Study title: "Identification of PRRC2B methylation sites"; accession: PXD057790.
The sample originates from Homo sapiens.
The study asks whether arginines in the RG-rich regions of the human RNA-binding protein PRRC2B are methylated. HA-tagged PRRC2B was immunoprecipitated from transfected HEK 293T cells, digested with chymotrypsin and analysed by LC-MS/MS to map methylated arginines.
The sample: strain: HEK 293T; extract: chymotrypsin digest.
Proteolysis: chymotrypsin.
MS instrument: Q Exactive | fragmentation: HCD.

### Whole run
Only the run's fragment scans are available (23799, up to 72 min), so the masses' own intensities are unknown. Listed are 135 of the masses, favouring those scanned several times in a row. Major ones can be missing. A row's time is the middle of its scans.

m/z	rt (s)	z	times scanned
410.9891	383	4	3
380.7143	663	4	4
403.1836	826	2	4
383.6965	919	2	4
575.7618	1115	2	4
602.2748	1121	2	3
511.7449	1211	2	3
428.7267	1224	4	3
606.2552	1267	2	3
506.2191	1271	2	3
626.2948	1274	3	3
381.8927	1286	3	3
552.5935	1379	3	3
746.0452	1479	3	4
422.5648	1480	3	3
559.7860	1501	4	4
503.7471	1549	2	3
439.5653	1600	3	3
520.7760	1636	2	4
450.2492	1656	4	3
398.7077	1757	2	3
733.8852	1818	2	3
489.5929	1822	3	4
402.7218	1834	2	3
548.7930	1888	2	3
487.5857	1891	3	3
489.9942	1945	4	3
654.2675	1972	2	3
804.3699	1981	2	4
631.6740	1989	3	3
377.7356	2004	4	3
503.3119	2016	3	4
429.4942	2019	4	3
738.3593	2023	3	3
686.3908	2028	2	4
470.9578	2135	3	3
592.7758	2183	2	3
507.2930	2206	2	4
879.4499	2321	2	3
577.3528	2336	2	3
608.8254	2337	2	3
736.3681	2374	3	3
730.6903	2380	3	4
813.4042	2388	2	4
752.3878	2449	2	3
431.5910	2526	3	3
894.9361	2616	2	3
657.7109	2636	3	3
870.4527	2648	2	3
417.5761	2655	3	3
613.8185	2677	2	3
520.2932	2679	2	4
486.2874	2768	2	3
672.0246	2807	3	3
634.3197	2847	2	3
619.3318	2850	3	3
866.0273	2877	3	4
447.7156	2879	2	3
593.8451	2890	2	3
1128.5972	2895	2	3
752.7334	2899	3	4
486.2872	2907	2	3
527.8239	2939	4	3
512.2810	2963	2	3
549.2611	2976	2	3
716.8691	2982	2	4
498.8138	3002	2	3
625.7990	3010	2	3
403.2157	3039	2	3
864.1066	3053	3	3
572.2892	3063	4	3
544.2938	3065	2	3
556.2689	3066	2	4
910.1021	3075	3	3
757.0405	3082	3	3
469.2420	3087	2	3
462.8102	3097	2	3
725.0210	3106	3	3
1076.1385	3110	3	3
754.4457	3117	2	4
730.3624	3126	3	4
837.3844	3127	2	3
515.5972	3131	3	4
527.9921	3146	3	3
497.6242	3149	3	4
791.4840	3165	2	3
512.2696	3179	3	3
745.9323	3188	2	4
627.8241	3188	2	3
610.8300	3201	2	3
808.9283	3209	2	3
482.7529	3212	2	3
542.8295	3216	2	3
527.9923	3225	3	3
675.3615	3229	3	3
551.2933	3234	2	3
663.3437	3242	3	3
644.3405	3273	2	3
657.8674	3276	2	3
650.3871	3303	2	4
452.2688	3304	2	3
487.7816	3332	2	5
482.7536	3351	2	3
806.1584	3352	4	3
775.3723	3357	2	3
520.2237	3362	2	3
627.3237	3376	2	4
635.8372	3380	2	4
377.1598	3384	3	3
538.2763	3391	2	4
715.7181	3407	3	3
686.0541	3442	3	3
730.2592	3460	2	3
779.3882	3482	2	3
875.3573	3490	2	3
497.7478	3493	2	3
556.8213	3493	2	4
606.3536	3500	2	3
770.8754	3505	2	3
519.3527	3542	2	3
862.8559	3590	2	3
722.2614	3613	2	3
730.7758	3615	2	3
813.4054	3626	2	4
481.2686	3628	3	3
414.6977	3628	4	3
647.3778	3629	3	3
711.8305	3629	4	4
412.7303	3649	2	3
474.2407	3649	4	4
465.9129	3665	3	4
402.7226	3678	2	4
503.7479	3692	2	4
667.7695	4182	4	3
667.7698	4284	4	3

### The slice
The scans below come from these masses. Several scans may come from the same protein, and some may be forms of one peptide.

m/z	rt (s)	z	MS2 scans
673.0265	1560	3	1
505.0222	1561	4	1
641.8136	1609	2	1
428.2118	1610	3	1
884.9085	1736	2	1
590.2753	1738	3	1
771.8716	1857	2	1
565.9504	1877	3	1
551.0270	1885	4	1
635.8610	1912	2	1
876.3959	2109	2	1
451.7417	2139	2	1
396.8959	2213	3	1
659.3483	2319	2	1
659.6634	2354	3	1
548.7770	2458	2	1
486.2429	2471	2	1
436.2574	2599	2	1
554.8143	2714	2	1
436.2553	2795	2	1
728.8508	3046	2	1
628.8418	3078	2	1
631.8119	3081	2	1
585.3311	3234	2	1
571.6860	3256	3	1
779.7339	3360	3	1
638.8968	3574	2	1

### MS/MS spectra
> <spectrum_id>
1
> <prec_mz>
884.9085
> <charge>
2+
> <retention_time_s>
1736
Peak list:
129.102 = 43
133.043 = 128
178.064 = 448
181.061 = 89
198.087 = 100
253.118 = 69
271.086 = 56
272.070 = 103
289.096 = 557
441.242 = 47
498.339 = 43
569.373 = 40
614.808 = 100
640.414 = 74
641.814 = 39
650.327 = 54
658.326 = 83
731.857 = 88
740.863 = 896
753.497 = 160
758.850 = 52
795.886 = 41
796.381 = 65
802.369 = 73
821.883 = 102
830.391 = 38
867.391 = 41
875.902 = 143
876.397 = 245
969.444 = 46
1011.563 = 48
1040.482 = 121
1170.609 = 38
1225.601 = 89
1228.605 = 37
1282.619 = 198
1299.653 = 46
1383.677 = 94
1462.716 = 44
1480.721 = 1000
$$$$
Peptide call: C(+57.02)QPTGGKARLTEGC(+57.02)SF [very high]
Source protein: Small ribosomal subunit protein eS27 (RPS27, P42677) (or a close relative)
Peak annotations:
- 253.118: y2
- 969.444: y8
- 1040.482: y9
- 1225.601: y11
- 1282.619: y12
- 641.814: y12²⁺
- 1383.677: y13
- 1480.721: y14
- 740.863: y14²⁺
- 289.096: b2
- 1170.609: b11
- 1299.653: b12
- 650.327: b12²⁺
- 758.850: b14²⁺
- 802.369: b15²⁺
- 1462.716: y14-H2O
- 731.857: y14-H2O²⁺
- 795.886: y15-H2O²⁺
- 796.381: y15-NH3²⁺
- 271.086: b2-H2O
- 272.070: b2-NH3
- 133.043: a1
- 875.902: precursor-H2O²⁺
- 876.397: precursor-NH3²⁺

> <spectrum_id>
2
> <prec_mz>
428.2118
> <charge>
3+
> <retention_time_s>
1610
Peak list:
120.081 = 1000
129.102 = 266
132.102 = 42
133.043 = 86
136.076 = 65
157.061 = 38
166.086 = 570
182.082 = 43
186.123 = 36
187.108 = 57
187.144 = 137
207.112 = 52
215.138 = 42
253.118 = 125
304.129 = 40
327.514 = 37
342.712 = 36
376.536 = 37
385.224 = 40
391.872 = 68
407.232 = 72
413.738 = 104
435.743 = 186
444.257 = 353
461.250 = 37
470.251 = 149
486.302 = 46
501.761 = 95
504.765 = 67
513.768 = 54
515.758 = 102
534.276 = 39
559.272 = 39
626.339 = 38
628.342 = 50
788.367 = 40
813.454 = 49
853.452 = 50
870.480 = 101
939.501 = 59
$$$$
Against scan 1, this peptide measures about 486.19 Da lighter. The peaks in common include scan 1's y2. Shifted by that mass, divided by the ion's charge: scan 1's b12 to 813.454 (b8 here), b12²⁺ to 407.232 (b8²⁺ here), b14²⁺ to 515.758 (b10²⁺ here), b15²⁺ to 559.272 (b11²⁺ here).
Peptide call: GGKARLTEGC(+57.02)SF [high]
Source protein: Small ribosomal subunit protein eS27 (RPS27, P42677) (or a close relative)
Peak annotations:
- 166.086: y1
- 253.118: y2
- 342.712: b7²⁺
- 813.454: b8
- 407.232: b8²⁺
- 870.480: b9
- 435.743: b9²⁺
- 515.758: b10²⁺
- 559.272: b11²⁺
- 853.452: b9-NH3
- 186.123: GK internal
- 187.144: LT-CO internal
- 215.138: LT internal
- 120.081: immonium F
- 133.043: immonium C(cam)

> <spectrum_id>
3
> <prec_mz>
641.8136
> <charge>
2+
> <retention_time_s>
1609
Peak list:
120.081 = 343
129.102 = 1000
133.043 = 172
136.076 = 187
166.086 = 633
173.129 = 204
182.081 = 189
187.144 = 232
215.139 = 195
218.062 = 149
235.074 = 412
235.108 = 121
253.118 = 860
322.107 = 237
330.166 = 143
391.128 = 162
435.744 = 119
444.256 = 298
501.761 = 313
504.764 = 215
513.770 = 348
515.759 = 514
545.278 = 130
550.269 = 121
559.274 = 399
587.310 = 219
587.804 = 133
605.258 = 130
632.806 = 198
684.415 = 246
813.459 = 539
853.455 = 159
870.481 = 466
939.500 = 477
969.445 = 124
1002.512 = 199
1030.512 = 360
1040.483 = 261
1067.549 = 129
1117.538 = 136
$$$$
The same neutral mass as scan 2, at another charge and at about the same time. The peaks in common include scan 2's b8, b9, b9²⁺, b10²⁺, b11²⁺, y1 and y2.
Peptide call: GGKARLTEGC(+57.02)SF [very high]
Source protein: Small ribosomal subunit protein eS27 (RPS27, P42677) (or a close relative)
Peak annotations:
- 166.086: y1
- 253.118: y2
- 969.445: y8
- 1040.483: y9
- 684.415: b7
- 813.459: b8
- 870.481: b9
- 435.744: b9²⁺
- 1030.512: b10
- 515.759: b10²⁺
- 1117.538: b11
- 559.274: b11²⁺
- 235.108: y2-H2O
- 853.455: b9-NH3
- 550.269: b11-H2O²⁺
- 1002.512: a10
- 632.806: precursor-H2O²⁺
- 187.144: LT-CO internal
- 215.139: LT internal
- 218.062: GC(+57.02) internal
- 120.081: immonium F
- 133.043: immonium C(cam)

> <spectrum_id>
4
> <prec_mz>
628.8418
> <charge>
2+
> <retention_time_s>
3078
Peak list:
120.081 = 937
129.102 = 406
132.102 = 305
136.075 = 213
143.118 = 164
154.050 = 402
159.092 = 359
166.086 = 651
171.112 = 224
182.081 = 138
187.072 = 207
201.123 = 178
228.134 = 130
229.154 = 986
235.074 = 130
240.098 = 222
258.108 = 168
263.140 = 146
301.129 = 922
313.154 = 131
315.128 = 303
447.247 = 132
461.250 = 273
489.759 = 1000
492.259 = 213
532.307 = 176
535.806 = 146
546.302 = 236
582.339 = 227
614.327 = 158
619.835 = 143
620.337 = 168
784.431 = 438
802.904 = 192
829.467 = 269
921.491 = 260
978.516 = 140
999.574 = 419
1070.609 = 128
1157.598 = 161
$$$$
Peptide call: (+42.01)-GSAGLSRLHGLF [very high]
Source protein: Pseudouridylate synthase TRUB2, mitochondrial (TRUB2, O95900)
Peak annotations:
- 166.086: y1
- 829.467: y7
- 999.574: y9
- 1070.609: y10
- 535.806: y10²⁺
- 187.072: b2
- 258.108: b3
- 315.128: b4
- 784.431: b8
- 921.491: b9
- 461.250: b9²⁺
- 978.516: b10
- 489.759: b10²⁺
- 546.302: b11²⁺
- 240.098: b3-H2O
- 619.835: precursor-H2O²⁺
- 143.118: GL-CO internal
- 171.112: GL internal
- 201.123: LS internal
- 120.081: immonium F
- 620.337: precursor-H2O²⁺+i

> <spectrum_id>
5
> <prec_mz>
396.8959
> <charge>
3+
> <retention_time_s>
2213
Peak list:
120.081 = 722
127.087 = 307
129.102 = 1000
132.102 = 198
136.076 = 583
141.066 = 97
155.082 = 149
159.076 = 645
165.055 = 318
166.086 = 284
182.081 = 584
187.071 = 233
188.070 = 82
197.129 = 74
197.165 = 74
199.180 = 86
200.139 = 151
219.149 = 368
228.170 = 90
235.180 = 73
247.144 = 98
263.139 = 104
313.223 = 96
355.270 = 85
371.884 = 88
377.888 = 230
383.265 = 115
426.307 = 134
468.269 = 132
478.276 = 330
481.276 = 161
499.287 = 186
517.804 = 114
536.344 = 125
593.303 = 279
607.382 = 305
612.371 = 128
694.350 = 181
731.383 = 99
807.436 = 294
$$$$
Peptide call: GPVKLTDGRVF [very high]
Source protein: NAD-dependent malic enzyme, mitochondrial (ME2, P23368)
Peak annotations:
- 166.086: y1
- 478.276: y4
- 593.303: y5
- 694.350: y6
- 807.436: y7
- 468.269: y8²⁺
- 517.804: y9²⁺
- 377.888: y10³⁺
- 155.082: b2
- 247.144: y2-H2O
- 127.087: a2
- 120.081: immonium F

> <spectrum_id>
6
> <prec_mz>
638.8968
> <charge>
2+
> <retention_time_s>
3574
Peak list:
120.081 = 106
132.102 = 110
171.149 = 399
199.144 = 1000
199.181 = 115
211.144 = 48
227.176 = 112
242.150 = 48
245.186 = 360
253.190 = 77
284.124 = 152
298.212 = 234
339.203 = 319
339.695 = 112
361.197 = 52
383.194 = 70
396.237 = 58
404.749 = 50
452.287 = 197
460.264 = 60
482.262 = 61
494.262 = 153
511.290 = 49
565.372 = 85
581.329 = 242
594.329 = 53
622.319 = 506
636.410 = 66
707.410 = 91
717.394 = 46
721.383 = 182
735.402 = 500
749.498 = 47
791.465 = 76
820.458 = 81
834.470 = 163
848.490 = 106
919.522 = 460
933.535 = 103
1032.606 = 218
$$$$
Peptide call: VVVPDAPLQIIL [very high]
Source protein: Nonsense-mediated mRNA decay factor SMG8 (SMG8, Q8ND04)
Peak annotations:
- 132.102: y1
- 245.186: y2
- 199.144: b2
- 298.212: b3
- 581.329: b6
- 791.465: b8
- 919.522: b9
- 1032.606: b10
- 227.176: y2-H2O
- 171.149: a2
- 211.144: PL internal
- 242.150: LQ internal
- 284.124: PDA internal
- 339.203: PLQ internal
- 383.194: VPDA internal
- 452.287: PLQI internal
- 494.262: PDAPL internal
- 565.372: PLQII internal
- 622.319: PDAPLQ internal

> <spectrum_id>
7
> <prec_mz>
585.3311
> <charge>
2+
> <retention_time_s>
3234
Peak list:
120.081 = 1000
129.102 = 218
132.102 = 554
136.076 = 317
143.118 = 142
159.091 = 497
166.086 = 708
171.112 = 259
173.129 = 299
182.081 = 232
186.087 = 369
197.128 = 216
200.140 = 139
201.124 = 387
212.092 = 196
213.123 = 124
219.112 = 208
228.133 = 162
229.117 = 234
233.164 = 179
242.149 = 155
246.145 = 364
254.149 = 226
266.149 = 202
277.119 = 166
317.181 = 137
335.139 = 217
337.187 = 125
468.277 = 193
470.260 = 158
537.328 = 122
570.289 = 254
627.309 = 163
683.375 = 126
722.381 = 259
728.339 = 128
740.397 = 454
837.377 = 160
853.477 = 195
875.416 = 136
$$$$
Peptide call: LGAGEAALGIANL [very high]
Source protein: NAD-dependent malic enzyme, mitochondrial (ME2, P23368)
Peak annotations:
- 132.102: y1
- 246.145: y2
- 317.181: y3
- 171.112: b2
- 242.149: b3
- 570.289: b7
- 683.375: b8
- 740.397: b9
- 853.477: b10
- 228.133: y2-H2O
- 229.117: y2-NH3
- 470.260: y5-NH3
- 722.381: b9-H2O
- 143.118: a2
- 186.087: GAG internal

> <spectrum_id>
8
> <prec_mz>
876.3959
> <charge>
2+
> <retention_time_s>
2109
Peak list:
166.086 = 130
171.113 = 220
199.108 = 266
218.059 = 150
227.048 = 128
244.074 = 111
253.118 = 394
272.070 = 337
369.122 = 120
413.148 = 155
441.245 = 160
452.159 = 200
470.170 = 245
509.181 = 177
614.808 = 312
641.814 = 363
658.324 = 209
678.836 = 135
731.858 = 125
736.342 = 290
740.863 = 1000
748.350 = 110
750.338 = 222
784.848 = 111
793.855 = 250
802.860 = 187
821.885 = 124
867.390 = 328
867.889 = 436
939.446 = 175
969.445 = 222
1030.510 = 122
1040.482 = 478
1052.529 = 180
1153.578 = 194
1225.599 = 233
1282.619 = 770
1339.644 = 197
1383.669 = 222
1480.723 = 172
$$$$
Against scan 1, this peptide measures about 17.03 Da lighter. The peaks in common include scan 1's y2, y8, y9, y11, y13, y14 and y14²⁺. Moved by the same mass, divided by the ion's charge: scan 1's b2 to 272.070, b11 to 1153.578, b12 to 1282.619, b12²⁺ to 641.814, b14²⁺ to 750.338.
Peptide call: C(+57.02)Q(-17.03)PTGGKARLTEGC(+57.02)SF [high]
Source protein: Small ribosomal subunit protein eS27 (RPS27, P42677) (or a close relative)
Peak annotations:
- 166.086: y1
- 253.118: y2
- 413.148: y3
- 969.445: y8
- 1040.482: y9
- 1225.599: y11
- 1383.669: y13
- 1480.723: y14
- 740.863: y14²⁺
- 272.070: b2
- 369.122: b3
- 470.170: b4
- 939.446: b9
- 1052.529: b10
- 1153.578: b11
- 1282.619: b12
- 641.814: b12²⁺
- 1339.644: b13
- 750.338: b14²⁺
- 793.855: b15²⁺
- 731.858: y14-H2O²⁺
- 452.159: b4-H2O
- 509.181: b5-H2O
- 784.848: b15-H2O²⁺
- 244.074: a2
- 867.390: precursor-H2O²⁺
- 867.889: precursor-NH3²⁺
- 171.113: PT-CO internal
- 199.108: PT internal
- 218.059: GC(+57.02) internal
- 441.245: PTGGK internal

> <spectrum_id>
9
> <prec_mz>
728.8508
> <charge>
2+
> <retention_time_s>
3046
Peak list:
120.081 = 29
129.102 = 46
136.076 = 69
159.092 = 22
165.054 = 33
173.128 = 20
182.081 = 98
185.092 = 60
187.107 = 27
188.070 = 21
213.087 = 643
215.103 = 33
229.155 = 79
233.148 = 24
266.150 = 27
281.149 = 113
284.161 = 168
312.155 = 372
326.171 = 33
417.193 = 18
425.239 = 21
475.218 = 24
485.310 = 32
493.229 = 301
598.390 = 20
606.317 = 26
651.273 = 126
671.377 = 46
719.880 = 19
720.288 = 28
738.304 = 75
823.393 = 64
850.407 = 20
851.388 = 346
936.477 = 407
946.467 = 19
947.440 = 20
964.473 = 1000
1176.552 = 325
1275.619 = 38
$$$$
Peptide call: RSEYDSLLPDVY [very high]
Source protein: NAD-dependent malic enzyme, mitochondrial (ME2, P23368)
Peak annotations:
- 182.081: y1
- 281.149: y2
- 493.229: y4
- 606.317: y5
- 651.273: b5
- 738.304: b6
- 851.388: b7
- 964.473: b8
- 1176.552: b10
- 1275.619: b11
- 475.218: y4-H2O
- 720.288: b6-H2O
- 417.193: b7-H2O²⁺
- 946.467: b8-H2O
- 947.440: b8-NH3
- 823.393: a7
- 936.477: a8
- 185.092: PD-CO internal
- 187.107: DV-CO internal
- 213.087: PD internal
- 215.103: DV internal
- 312.155: PDV internal
- 326.171: LPD internal
- 425.239: LPDV internal
- 136.076: immonium Y

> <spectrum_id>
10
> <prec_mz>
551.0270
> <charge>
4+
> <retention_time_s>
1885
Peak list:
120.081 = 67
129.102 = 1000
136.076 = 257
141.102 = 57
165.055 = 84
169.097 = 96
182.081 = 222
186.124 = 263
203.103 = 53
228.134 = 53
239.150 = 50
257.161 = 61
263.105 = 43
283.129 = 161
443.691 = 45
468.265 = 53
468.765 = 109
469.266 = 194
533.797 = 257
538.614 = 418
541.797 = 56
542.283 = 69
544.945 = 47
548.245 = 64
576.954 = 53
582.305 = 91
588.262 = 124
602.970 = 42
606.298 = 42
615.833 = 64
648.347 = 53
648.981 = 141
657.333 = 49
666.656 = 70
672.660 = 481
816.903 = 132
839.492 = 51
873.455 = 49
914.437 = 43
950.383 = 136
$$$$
Peptide call: GKATDDFREDGRLVEKTTY [high]
Source protein: Pseudouridylate synthase TRUB2, mitochondrial (TRUB2, O95900)
Peak annotations:
- 182.081: y1
- 283.129: y2
- 533.797: y9²⁺
- 538.614: y13³⁺
- 576.954: y14³⁺
- 648.981: y16³⁺
- 672.660: y17³⁺
- 186.124: b2
- 257.161: b3
- 588.262: b6
- 582.305: y10-H2O²⁺
- 169.097: b2-NH3
- 239.150: b3-H2O
- 120.081: b3-H2O²⁺
- 203.103: TT internal
- 548.245: DFRE internal
- 136.076: immonium Y

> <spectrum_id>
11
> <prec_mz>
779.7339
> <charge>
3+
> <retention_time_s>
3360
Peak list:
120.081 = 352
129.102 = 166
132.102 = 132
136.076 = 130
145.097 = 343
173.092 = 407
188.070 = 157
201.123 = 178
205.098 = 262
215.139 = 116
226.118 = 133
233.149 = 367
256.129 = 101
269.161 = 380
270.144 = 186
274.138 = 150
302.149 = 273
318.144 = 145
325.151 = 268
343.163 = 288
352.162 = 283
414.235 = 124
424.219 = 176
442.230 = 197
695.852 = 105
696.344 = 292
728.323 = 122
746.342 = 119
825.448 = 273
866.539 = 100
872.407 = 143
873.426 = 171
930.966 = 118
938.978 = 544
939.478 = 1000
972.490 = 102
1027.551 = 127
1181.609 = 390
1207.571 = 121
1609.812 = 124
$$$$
Peptide call: TATSVPSFINHPLVC(+57.02)GPAFAHL with an M+1 precursor [high]
Source protein: Pseudouridylate synthase TRUB2, mitochondrial (TRUB2, O95900)
Peak annotations:
- 132.102: y1
- 269.161: y2
- 872.407: y8
- 1181.609: y11
- 938.978: y17²⁺
- 173.092: b2
- 274.138: b3
- 256.129: b3-H2O
- 343.163: b4-H2O
- 442.230: b5-H2O
- 145.097: a2
- 226.118: GPA internal
- 696.344: PSFINH internal
- 120.081: immonium F
- 939.478: y17²⁺+i

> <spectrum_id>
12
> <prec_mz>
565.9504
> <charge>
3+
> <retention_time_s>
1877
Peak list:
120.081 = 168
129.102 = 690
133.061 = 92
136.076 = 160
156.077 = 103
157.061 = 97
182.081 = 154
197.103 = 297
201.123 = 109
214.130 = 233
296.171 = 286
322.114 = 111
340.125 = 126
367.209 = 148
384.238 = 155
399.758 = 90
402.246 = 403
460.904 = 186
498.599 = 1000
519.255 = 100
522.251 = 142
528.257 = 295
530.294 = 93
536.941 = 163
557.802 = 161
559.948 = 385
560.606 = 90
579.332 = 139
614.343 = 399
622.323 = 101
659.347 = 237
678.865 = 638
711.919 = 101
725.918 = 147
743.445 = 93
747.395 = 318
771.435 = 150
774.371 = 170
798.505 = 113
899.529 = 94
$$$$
Peptide call: SDHELRALDENQRL [high]
Source protein: Large ribosomal subunit protein mL46 (MRPL46, Q9H2W6)
Peak annotations:
- 659.347: y5
- 774.371: y6
- 557.802: y9²⁺
- 614.343: y10²⁺
- 678.865: y11²⁺
- 747.395: y12²⁺
- 498.599: y12³⁺
- 536.941: y13³⁺
- 340.125: b3
- 519.255: b9²⁺
- 322.114: b3-H2O
- 559.948: precursor-H2O³⁺

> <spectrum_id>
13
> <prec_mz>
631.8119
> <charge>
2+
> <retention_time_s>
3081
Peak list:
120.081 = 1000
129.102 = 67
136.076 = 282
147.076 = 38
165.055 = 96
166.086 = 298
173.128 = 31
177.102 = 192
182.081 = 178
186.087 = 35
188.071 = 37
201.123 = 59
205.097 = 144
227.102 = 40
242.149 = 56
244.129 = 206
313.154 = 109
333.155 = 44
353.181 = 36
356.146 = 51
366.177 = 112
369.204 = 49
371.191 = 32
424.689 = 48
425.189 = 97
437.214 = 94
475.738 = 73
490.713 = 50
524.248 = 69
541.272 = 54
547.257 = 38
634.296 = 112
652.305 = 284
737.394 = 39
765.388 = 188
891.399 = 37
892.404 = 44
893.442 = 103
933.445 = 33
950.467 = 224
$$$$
Peptide call: DLHASQIQGFF [very high]
Source protein: Ribose-phosphate pyrophosphokinase 2 (PRPS2, P11908) (or a close relative)
Peak annotations:
- 166.086: y1
- 313.154: y2
- 366.177: b3
- 437.214: b4
- 524.248: b5
- 652.305: b6
- 765.388: b7
- 893.442: b8
- 950.467: b9
- 475.738: b9²⁺
- 634.296: b6-H2O
- 933.445: b9-NH3
- 201.123: a2
- 737.394: a7
- 177.102: GF-CO internal
- 186.087: QG internal
- 205.097: GF internal
- 242.149: QI internal
- 333.155: QGF internal
- 120.081: immonium F

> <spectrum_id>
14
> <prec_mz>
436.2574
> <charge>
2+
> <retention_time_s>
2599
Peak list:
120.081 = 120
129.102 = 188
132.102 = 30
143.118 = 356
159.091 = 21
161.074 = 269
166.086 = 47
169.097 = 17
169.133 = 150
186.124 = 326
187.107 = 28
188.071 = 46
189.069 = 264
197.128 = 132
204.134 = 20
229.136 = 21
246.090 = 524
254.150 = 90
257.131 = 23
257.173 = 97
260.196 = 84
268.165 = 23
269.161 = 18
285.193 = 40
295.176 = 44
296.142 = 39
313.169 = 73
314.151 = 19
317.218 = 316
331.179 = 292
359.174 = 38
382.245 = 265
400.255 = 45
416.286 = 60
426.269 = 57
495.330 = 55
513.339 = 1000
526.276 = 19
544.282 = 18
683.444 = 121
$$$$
Peptide call: GMGIPVGKL [very high]
Source protein: NAD-dependent malic enzyme, mitochondrial (ME2, P23368) (or a close relative)
Peak annotations:
- 132.102: y1
- 260.196: y2
- 317.218: y3
- 416.286: y4
- 513.339: y5
- 257.173: y5²⁺
- 683.444: y7
- 189.069: b2
- 246.090: b3
- 359.174: b4
- 161.074: a2
- 331.179: a4
- 169.133: PV-CO internal
- 186.124: GK internal
- 197.128: PV internal
- 254.150: PVG internal
- 268.165: GIP internal
- 285.193: VGK internal
- 382.245: PVGK internal

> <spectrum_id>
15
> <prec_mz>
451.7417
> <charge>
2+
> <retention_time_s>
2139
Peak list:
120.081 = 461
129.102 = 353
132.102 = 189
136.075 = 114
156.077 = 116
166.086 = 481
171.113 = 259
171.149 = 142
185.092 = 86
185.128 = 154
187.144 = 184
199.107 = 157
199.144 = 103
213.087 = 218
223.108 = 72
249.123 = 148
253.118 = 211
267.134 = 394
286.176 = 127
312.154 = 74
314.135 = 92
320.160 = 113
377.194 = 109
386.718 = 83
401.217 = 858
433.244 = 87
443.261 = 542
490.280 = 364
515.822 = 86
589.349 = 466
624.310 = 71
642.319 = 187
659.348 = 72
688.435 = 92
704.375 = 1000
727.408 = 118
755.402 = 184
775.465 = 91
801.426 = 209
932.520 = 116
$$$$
Peptide call: TPDVIRAM [very high]
Source protein: NAD-dependent malic enzyme, mitochondrial (ME2, P23368)
Peak annotations:
- 377.194: y3
- 490.280: y4
- 589.349: y5
- 704.375: y6
- 801.426: y7
- 401.217: y7²⁺
- 199.107: b2
- 314.135: b3
- 171.113: a2
- 312.154: PDV internal

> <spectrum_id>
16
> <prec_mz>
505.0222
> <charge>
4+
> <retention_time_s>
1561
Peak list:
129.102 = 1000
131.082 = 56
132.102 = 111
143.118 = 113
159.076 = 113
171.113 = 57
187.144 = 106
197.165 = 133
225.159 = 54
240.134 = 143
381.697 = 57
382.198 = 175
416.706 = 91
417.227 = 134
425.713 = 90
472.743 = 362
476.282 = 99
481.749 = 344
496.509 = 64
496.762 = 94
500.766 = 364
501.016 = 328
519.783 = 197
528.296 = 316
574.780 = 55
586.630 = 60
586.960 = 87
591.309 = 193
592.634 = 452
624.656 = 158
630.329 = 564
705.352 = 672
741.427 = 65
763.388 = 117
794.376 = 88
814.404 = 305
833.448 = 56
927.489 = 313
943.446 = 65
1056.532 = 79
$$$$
Peptide call: KLGARITEADEKNDRTSL [very high]
Source protein: Large ribosomal subunit protein mL46 (MRPL46, Q9H2W6)
Peak annotations:
- 132.102: y1
- 476.282: y4
- 591.309: y5
- 705.352: y6
- 833.448: y7
- 417.227: y7²⁺
- 481.749: y8²⁺
- 574.780: y10²⁺
- 592.634: y16³⁺
- 630.329: y17³⁺
- 528.296: b10²⁺
- 472.743: y8-H2O²⁺
- 225.159: b2-NH3
- 519.783: b10-NH3²⁺
- 500.766: precursor-NH3⁴⁺
- 143.118: LG-CO internal
- 171.113: LG internal
- 501.016: precursor-NH3⁴⁺+i

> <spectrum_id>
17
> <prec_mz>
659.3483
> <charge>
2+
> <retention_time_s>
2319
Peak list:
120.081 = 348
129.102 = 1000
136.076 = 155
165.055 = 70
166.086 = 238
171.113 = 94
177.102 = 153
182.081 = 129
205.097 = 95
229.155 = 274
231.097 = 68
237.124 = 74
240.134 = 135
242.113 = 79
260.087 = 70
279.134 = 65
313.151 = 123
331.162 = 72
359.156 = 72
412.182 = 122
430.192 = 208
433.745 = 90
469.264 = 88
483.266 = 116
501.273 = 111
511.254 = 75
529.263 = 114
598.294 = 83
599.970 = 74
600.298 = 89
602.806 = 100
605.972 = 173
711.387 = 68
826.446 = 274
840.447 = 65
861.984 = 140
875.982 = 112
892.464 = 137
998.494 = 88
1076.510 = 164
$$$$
Peptide call: SGPAISRINNAAF [high]
Source protein: Ribose-phosphate pyrophosphokinase 2 (PRPS2, P11908)
Peak annotations:
- 166.086: y1
- 237.124: y2
- 892.464: y8
- 242.113: b3
- 313.151: b4
- 120.081: immonium F

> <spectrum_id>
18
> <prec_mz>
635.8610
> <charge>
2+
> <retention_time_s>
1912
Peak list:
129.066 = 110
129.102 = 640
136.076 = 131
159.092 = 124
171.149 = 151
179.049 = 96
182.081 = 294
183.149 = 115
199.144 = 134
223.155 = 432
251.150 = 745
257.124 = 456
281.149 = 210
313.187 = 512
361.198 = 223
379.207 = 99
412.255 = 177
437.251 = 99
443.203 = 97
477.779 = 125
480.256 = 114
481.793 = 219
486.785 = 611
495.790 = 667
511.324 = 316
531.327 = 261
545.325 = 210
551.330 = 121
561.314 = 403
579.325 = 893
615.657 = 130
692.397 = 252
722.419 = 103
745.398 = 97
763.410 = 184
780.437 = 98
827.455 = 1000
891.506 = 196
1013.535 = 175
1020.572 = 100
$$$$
Peptide call: HLQTVPSKVVY [very high]
Source protein: Small ribosomal subunit protein uS3m (MRPS24, Q96EL2)
Peak annotations:
- 182.081: y1
- 281.149: y2
- 692.397: y6
- 1020.572: y9
- 251.150: b2
- 379.207: b3
- 480.256: b4
- 579.325: b5
- 763.410: b7
- 891.506: b8
- 495.790: b9²⁺
- 545.325: b10²⁺
- 361.198: b3-H2O
- 561.314: b5-H2O
- 745.398: b7-H2O
- 437.251: b8-H2O²⁺
- 486.785: b9-H2O²⁺
- 223.155: a2
- 551.330: a5
- 171.149: VV-CO internal
- 199.144: VV internal
- 313.187: PSK internal
- 412.255: VPSK internal
- 511.324: PSKVV internal
- 136.076: immonium Y

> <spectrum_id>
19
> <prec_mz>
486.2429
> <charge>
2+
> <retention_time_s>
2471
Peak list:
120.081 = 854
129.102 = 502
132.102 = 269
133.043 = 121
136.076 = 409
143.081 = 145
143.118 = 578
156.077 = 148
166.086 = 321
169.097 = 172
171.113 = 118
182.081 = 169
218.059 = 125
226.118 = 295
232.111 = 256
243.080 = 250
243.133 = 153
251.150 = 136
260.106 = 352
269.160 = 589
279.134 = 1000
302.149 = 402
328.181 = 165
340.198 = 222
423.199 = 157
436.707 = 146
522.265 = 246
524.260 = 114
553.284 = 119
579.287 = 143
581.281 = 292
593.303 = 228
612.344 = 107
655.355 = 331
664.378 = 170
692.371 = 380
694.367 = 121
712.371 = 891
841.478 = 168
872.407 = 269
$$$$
Peptide call: VC(+57.02)GPAFAHL [very high]
Source protein: Pseudouridylate synthase TRUB2, mitochondrial (TRUB2, O95900)
Peak annotations:
- 132.102: y1
- 269.160: y2
- 340.198: y3
- 655.355: y6
- 328.181: y6²⁺
- 712.371: y7
- 872.407: y8
- 436.707: y8²⁺
- 260.106: b2
- 251.150: y2-H2O
- 232.111: a2
- 226.118: GPA internal
- 524.260: PAFAH internal
- 120.081: immonium F
- 133.043: immonium C(cam)

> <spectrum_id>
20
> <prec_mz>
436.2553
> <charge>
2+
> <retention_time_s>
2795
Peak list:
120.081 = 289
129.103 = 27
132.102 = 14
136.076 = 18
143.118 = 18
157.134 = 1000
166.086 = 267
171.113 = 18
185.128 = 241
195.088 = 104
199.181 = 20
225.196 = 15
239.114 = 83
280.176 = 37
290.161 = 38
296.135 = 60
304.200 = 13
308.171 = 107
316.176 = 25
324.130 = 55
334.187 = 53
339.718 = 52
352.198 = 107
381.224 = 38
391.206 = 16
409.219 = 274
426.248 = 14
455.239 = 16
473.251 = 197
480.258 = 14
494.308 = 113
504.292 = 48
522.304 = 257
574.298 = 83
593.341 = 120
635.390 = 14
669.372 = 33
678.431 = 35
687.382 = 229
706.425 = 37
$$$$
Peptide call: AILTHGIF [very high]
Source protein: Ribose-phosphate pyrophosphokinase 2 (PRPS2, P11908) (or a close relative)
Peak annotations:
- 166.086: y1
- 473.251: y4
- 574.298: y5
- 687.382: y6
- 185.128: b2
- 593.341: b6
- 706.425: b7
- 455.239: y4-H2O
- 669.372: y6-H2O
- 157.134: a2
- 678.431: a7
- 143.118: GI-CO internal
- 171.113: GI internal
- 195.088: HG internal
- 239.114: TH internal
- 296.135: THG internal
- 308.171: HGI internal
- 334.187: LTH-H2O internal
- 352.198: LTH internal
- 409.219: LTHG internal
- 120.081: immonium F

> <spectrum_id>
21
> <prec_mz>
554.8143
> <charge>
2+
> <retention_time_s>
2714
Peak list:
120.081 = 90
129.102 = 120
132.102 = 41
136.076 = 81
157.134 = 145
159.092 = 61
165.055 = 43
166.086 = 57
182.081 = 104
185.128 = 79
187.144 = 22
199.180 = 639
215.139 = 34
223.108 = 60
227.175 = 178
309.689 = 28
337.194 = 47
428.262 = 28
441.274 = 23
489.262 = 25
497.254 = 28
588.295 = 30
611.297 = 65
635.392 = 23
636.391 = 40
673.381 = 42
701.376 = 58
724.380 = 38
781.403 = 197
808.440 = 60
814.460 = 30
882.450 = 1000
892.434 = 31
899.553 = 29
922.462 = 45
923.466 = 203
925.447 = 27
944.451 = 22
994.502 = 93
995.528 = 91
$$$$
Peptide call: LITGIRC(+57.02)LY [very high]
Source protein: Pseudouridylate synthase TRUB2, mitochondrial (TRUB2, O95900)
Peak annotations:
- 182.081: y1
- 611.297: y4
- 724.380: y5
- 781.403: y6
- 882.450: y7
- 995.528: y8
- 227.175: b2
- 814.460: b7
- 489.262: y8-H2O²⁺
- 199.180: a2
- 187.144: IT-CO internal
- 215.139: IT internal
- 428.262: TGIR internal
- 136.076: immonium Y

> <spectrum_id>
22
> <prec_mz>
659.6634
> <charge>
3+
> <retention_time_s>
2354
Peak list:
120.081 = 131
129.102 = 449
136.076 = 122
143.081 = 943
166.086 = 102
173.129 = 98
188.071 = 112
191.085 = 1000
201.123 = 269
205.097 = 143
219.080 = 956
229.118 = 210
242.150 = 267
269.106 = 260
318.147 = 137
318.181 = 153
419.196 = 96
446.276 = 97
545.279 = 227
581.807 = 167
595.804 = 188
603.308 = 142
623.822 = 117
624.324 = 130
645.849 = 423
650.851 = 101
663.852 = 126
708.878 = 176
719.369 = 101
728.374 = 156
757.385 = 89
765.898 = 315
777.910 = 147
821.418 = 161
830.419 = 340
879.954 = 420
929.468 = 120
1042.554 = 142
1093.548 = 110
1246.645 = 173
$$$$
Peptide call: SMVENGLSEQEAQKKIW [very high]
Source protein: NAD-dependent malic enzyme, mitochondrial (ME2, P23368)
Peak annotations:
- 205.097: y1
- 318.181: y2
- 446.276: y3
- 1246.645: y10
- 623.822: y10²⁺
- 708.878: y12²⁺
- 765.898: y13²⁺
- 879.954: y15²⁺
- 219.080: b2
- 318.147: b3
- 757.385: y13-NH3²⁺
- 821.418: y14-H2O²⁺
- 191.085: a2
- 173.129: LS-CO internal
- 201.123: LS internal
- 229.118: VE internal
- 624.324: y10²⁺+i

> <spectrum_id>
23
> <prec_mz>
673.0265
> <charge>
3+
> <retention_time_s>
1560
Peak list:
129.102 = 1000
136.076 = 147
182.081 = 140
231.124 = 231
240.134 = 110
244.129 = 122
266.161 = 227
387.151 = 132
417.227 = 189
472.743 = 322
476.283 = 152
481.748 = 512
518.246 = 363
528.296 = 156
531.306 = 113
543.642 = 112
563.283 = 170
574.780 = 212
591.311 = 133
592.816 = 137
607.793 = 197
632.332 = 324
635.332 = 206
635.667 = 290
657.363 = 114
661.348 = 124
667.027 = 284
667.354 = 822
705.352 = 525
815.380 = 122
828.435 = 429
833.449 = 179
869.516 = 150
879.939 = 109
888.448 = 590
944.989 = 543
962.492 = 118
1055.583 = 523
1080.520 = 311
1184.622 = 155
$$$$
Same neutral mass as scan 16, in a different charge state and at about the same time. The peaks in common include scan 16's b10²⁺, y4, y5, y6, y7, y7²⁺, y8²⁺ and y10²⁺.
Peptide call: KLGARITEADEKNDRTSL [high]
Source protein: Large ribosomal subunit protein mL46 (MRPL46, Q9H2W6)
Peak annotations:
- 476.283: y4
- 591.311: y5
- 705.352: y6
- 833.449: y7
- 417.227: y7²⁺
- 962.492: y8
- 481.748: y8²⁺
- 574.780: y10²⁺
- 888.448: y16²⁺
- 944.989: y17²⁺
- 869.516: b8
- 1055.583: b10
- 528.296: b10²⁺
- 1184.622: b11
- 592.816: b11²⁺
- 472.743: y8-H2O²⁺
- 879.939: y16-NH3²⁺
- 667.027: precursor-H2O³⁺
- 667.354: precursor-NH3³⁺

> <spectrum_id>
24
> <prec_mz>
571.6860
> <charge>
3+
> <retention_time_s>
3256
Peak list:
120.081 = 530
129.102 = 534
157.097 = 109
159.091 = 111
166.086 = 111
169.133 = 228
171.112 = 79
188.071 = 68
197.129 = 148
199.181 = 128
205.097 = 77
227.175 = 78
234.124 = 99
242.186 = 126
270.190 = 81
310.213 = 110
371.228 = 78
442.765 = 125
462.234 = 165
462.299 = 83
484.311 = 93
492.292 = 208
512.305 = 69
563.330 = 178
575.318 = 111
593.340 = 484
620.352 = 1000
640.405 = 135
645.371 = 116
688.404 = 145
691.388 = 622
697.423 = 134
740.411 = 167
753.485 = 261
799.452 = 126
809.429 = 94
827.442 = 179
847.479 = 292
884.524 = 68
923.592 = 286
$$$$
Peptide call: ILKPSTIIGVAGAGRLF [very high]
Source protein: NAD-dependent malic enzyme, mitochondrial (ME2, P23368)
Peak annotations:
- 166.086: y1
- 492.292: y4
- 563.330: y5
- 620.352: y6
- 691.388: y7
- 847.479: y9
- 227.175: b2
- 640.405: b6
- 753.485: b7
- 923.592: b9
- 462.299: b9²⁺
- 169.133: b3-H2O²⁺
- 199.181: a2
- 129.102: GV-CO internal
- 157.097: GV internal
- 171.112: IG internal
- 242.186: LK internal
- 270.190: RL internal
- 512.305: PSTII internal
- 120.081: immonium F

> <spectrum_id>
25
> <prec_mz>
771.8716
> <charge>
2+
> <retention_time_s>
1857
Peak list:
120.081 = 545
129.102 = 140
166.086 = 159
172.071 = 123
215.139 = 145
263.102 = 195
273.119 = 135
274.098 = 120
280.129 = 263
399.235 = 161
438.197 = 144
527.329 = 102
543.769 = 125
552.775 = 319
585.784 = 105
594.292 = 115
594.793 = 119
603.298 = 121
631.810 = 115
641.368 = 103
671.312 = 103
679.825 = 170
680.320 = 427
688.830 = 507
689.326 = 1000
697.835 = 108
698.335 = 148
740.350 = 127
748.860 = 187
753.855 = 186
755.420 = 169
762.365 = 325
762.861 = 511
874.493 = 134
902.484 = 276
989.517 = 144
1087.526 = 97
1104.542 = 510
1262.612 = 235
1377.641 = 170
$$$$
Peptide call: not identified

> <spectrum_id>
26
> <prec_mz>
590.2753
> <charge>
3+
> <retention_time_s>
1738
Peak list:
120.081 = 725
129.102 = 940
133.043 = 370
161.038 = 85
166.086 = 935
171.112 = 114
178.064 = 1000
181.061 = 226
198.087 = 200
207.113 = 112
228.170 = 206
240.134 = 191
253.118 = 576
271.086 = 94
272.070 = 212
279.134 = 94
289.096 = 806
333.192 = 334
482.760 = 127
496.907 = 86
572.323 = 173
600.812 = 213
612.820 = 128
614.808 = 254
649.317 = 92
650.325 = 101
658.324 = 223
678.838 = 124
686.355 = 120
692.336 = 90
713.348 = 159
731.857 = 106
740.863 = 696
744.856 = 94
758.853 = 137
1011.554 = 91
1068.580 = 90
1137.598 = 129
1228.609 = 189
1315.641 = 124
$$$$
The same neutral mass as scan 1, in a different charge state and at about the same time. The peaks in common include that scan's b2, b12²⁺, b14²⁺, y2 and y14²⁺.
Peptide call: C(+57.02)QPTGGKARLTEGC(+57.02)SF [high]
Source protein: Small ribosomal subunit protein eS27 (RPS27, P42677) (or a close relative)
Peak annotations:
- 166.086: y1
- 253.118: y2
- 692.336: y13²⁺
- 740.863: y14²⁺
- 289.096: b2
- 650.325: b12²⁺
- 678.838: b13²⁺
- 758.853: b14²⁺
- 731.857: y14-H2O²⁺
- 271.086: b2-H2O
- 272.070: b2-NH3
- 133.043: a1
- 120.081: immonium F

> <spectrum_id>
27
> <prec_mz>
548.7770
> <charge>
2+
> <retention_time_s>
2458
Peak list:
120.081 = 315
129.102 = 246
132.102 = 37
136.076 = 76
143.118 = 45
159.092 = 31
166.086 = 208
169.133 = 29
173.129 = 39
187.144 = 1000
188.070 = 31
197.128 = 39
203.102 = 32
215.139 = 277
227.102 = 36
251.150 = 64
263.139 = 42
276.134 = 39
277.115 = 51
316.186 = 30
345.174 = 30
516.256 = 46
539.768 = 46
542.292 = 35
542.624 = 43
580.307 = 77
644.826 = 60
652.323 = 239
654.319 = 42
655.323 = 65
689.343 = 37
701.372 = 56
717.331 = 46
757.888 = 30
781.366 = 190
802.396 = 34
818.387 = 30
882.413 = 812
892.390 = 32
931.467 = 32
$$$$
Peptide call: TLTEGRC(+57.02)LF [very high]
Source protein: NAD-dependent malic enzyme, mitochondrial (ME2, P23368)
Peak annotations:
- 166.086: y1
- 652.323: y5
- 781.366: y6
- 882.413: y7
- 215.139: b2
- 316.186: b3
- 818.387: b7
- 931.467: b8
- 197.128: b2-H2O
- 187.144: a2
- 539.768: precursor-H2O²⁺
- 120.081: immonium F

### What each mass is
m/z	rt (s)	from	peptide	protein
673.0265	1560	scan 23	KLGARITEADEKNDRTSL	MRPL46
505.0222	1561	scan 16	KLGARITEADEKNDRTSL	MRPL46
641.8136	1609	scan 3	GGKARLTEGC(+57.02)SF	RPS27 (or a close relative)
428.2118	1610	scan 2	GGKARLTEGC(+57.02)SF	RPS27 (or a close relative)
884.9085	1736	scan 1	C(+57.02)QPTGGKARLTEGC(+57.02)SF	RPS27 (or a close relative)
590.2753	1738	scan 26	C(+57.02)QPTGGKARLTEGC(+57.02)SF	RPS27 (or a close relative)
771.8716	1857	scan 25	not assigned	-
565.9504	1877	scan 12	SDHELRALDENQRL	MRPL46
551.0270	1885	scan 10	GKATDDFREDGRLVEKTTY	TRUB2
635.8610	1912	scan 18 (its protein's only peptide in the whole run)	HLQTVPSKVVY	MRPS24 (rests on one peptide)
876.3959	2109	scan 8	C(+57.02)Q(-17.03)PTGGKARLTEGC(+57.02)SF	RPS27 (or a close relative)
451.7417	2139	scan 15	TPDVIRAM	ME2
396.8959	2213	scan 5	GPVKLTDGRVF	ME2
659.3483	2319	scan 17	SGPAISRINNAAF	PRPS2
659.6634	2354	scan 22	SMVENGLSEQEAQKKIW	ME2
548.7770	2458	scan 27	TLTEGRC(+57.02)LF	ME2
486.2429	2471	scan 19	VC(+57.02)GPAFAHL	TRUB2
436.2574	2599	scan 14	GMGIPVGKL	ME2 (or a close relative)
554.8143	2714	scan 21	LITGIRC(+57.02)LY	TRUB2
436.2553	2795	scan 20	AILTHGIF	PRPS2 (or a close relative)
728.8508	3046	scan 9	RSEYDSLLPDVY	ME2
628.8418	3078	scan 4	(+42.01)-GSAGLSRLHGLF	TRUB2
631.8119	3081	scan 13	DLHASQIQGFF	PRPS2 (or a close relative)
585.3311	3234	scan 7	LGAGEAALGIANL	ME2
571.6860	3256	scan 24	ILKPSTIIGVAGAGRLF	ME2
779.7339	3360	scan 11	TATSVPSFINHPLVC(+57.02)GPAFAHL with an M+1 precursor	TRUB2
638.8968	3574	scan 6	VVVPDAPLQIIL	SMG8

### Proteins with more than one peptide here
- Scans 1, 2, 3, 8 and 26: 2 peptides of Small ribosomal subunit protein eS27 (RPS27, P42677). These scans cover residues 64-79 of its 84 residues. Each could also come from a close relative.
- Scans 4, 10, 11, 19 and 21: 5 peptides of Pseudouridylate synthase TRUB2, mitochondrial (TRUB2, O95900). These scans cover residues 2-13, 68-89, 135-153 and 207-215 of its 331 residues.
- Scans 5, 7, 9, 14, 15, 22, 24 and 27: 8 peptides of NAD-dependent malic enzyme, mitochondrial (ME2, P23368). These scans cover residues 176-184, 310-322, 326-342, 383-407, 435-443, 450-460 and 559-570 of its 584 residues. 1 of the peptides could also come from a close relative.
- Scans 12, 16 and 23: 2 peptides of Large ribosomal subunit protein mL46 (MRPL46, Q9H2W6). These scans cover residues 85-98 and 132-149 of its 279 residues.
- Scans 13, 17 and 20: 3 peptides of Ribose-phosphate pyrophosphokinase 2 (PRPS2, P11908). These scans cover residues 128-138 and 246-266 of its 318 residues. 2 of the peptides could also come from a close relative.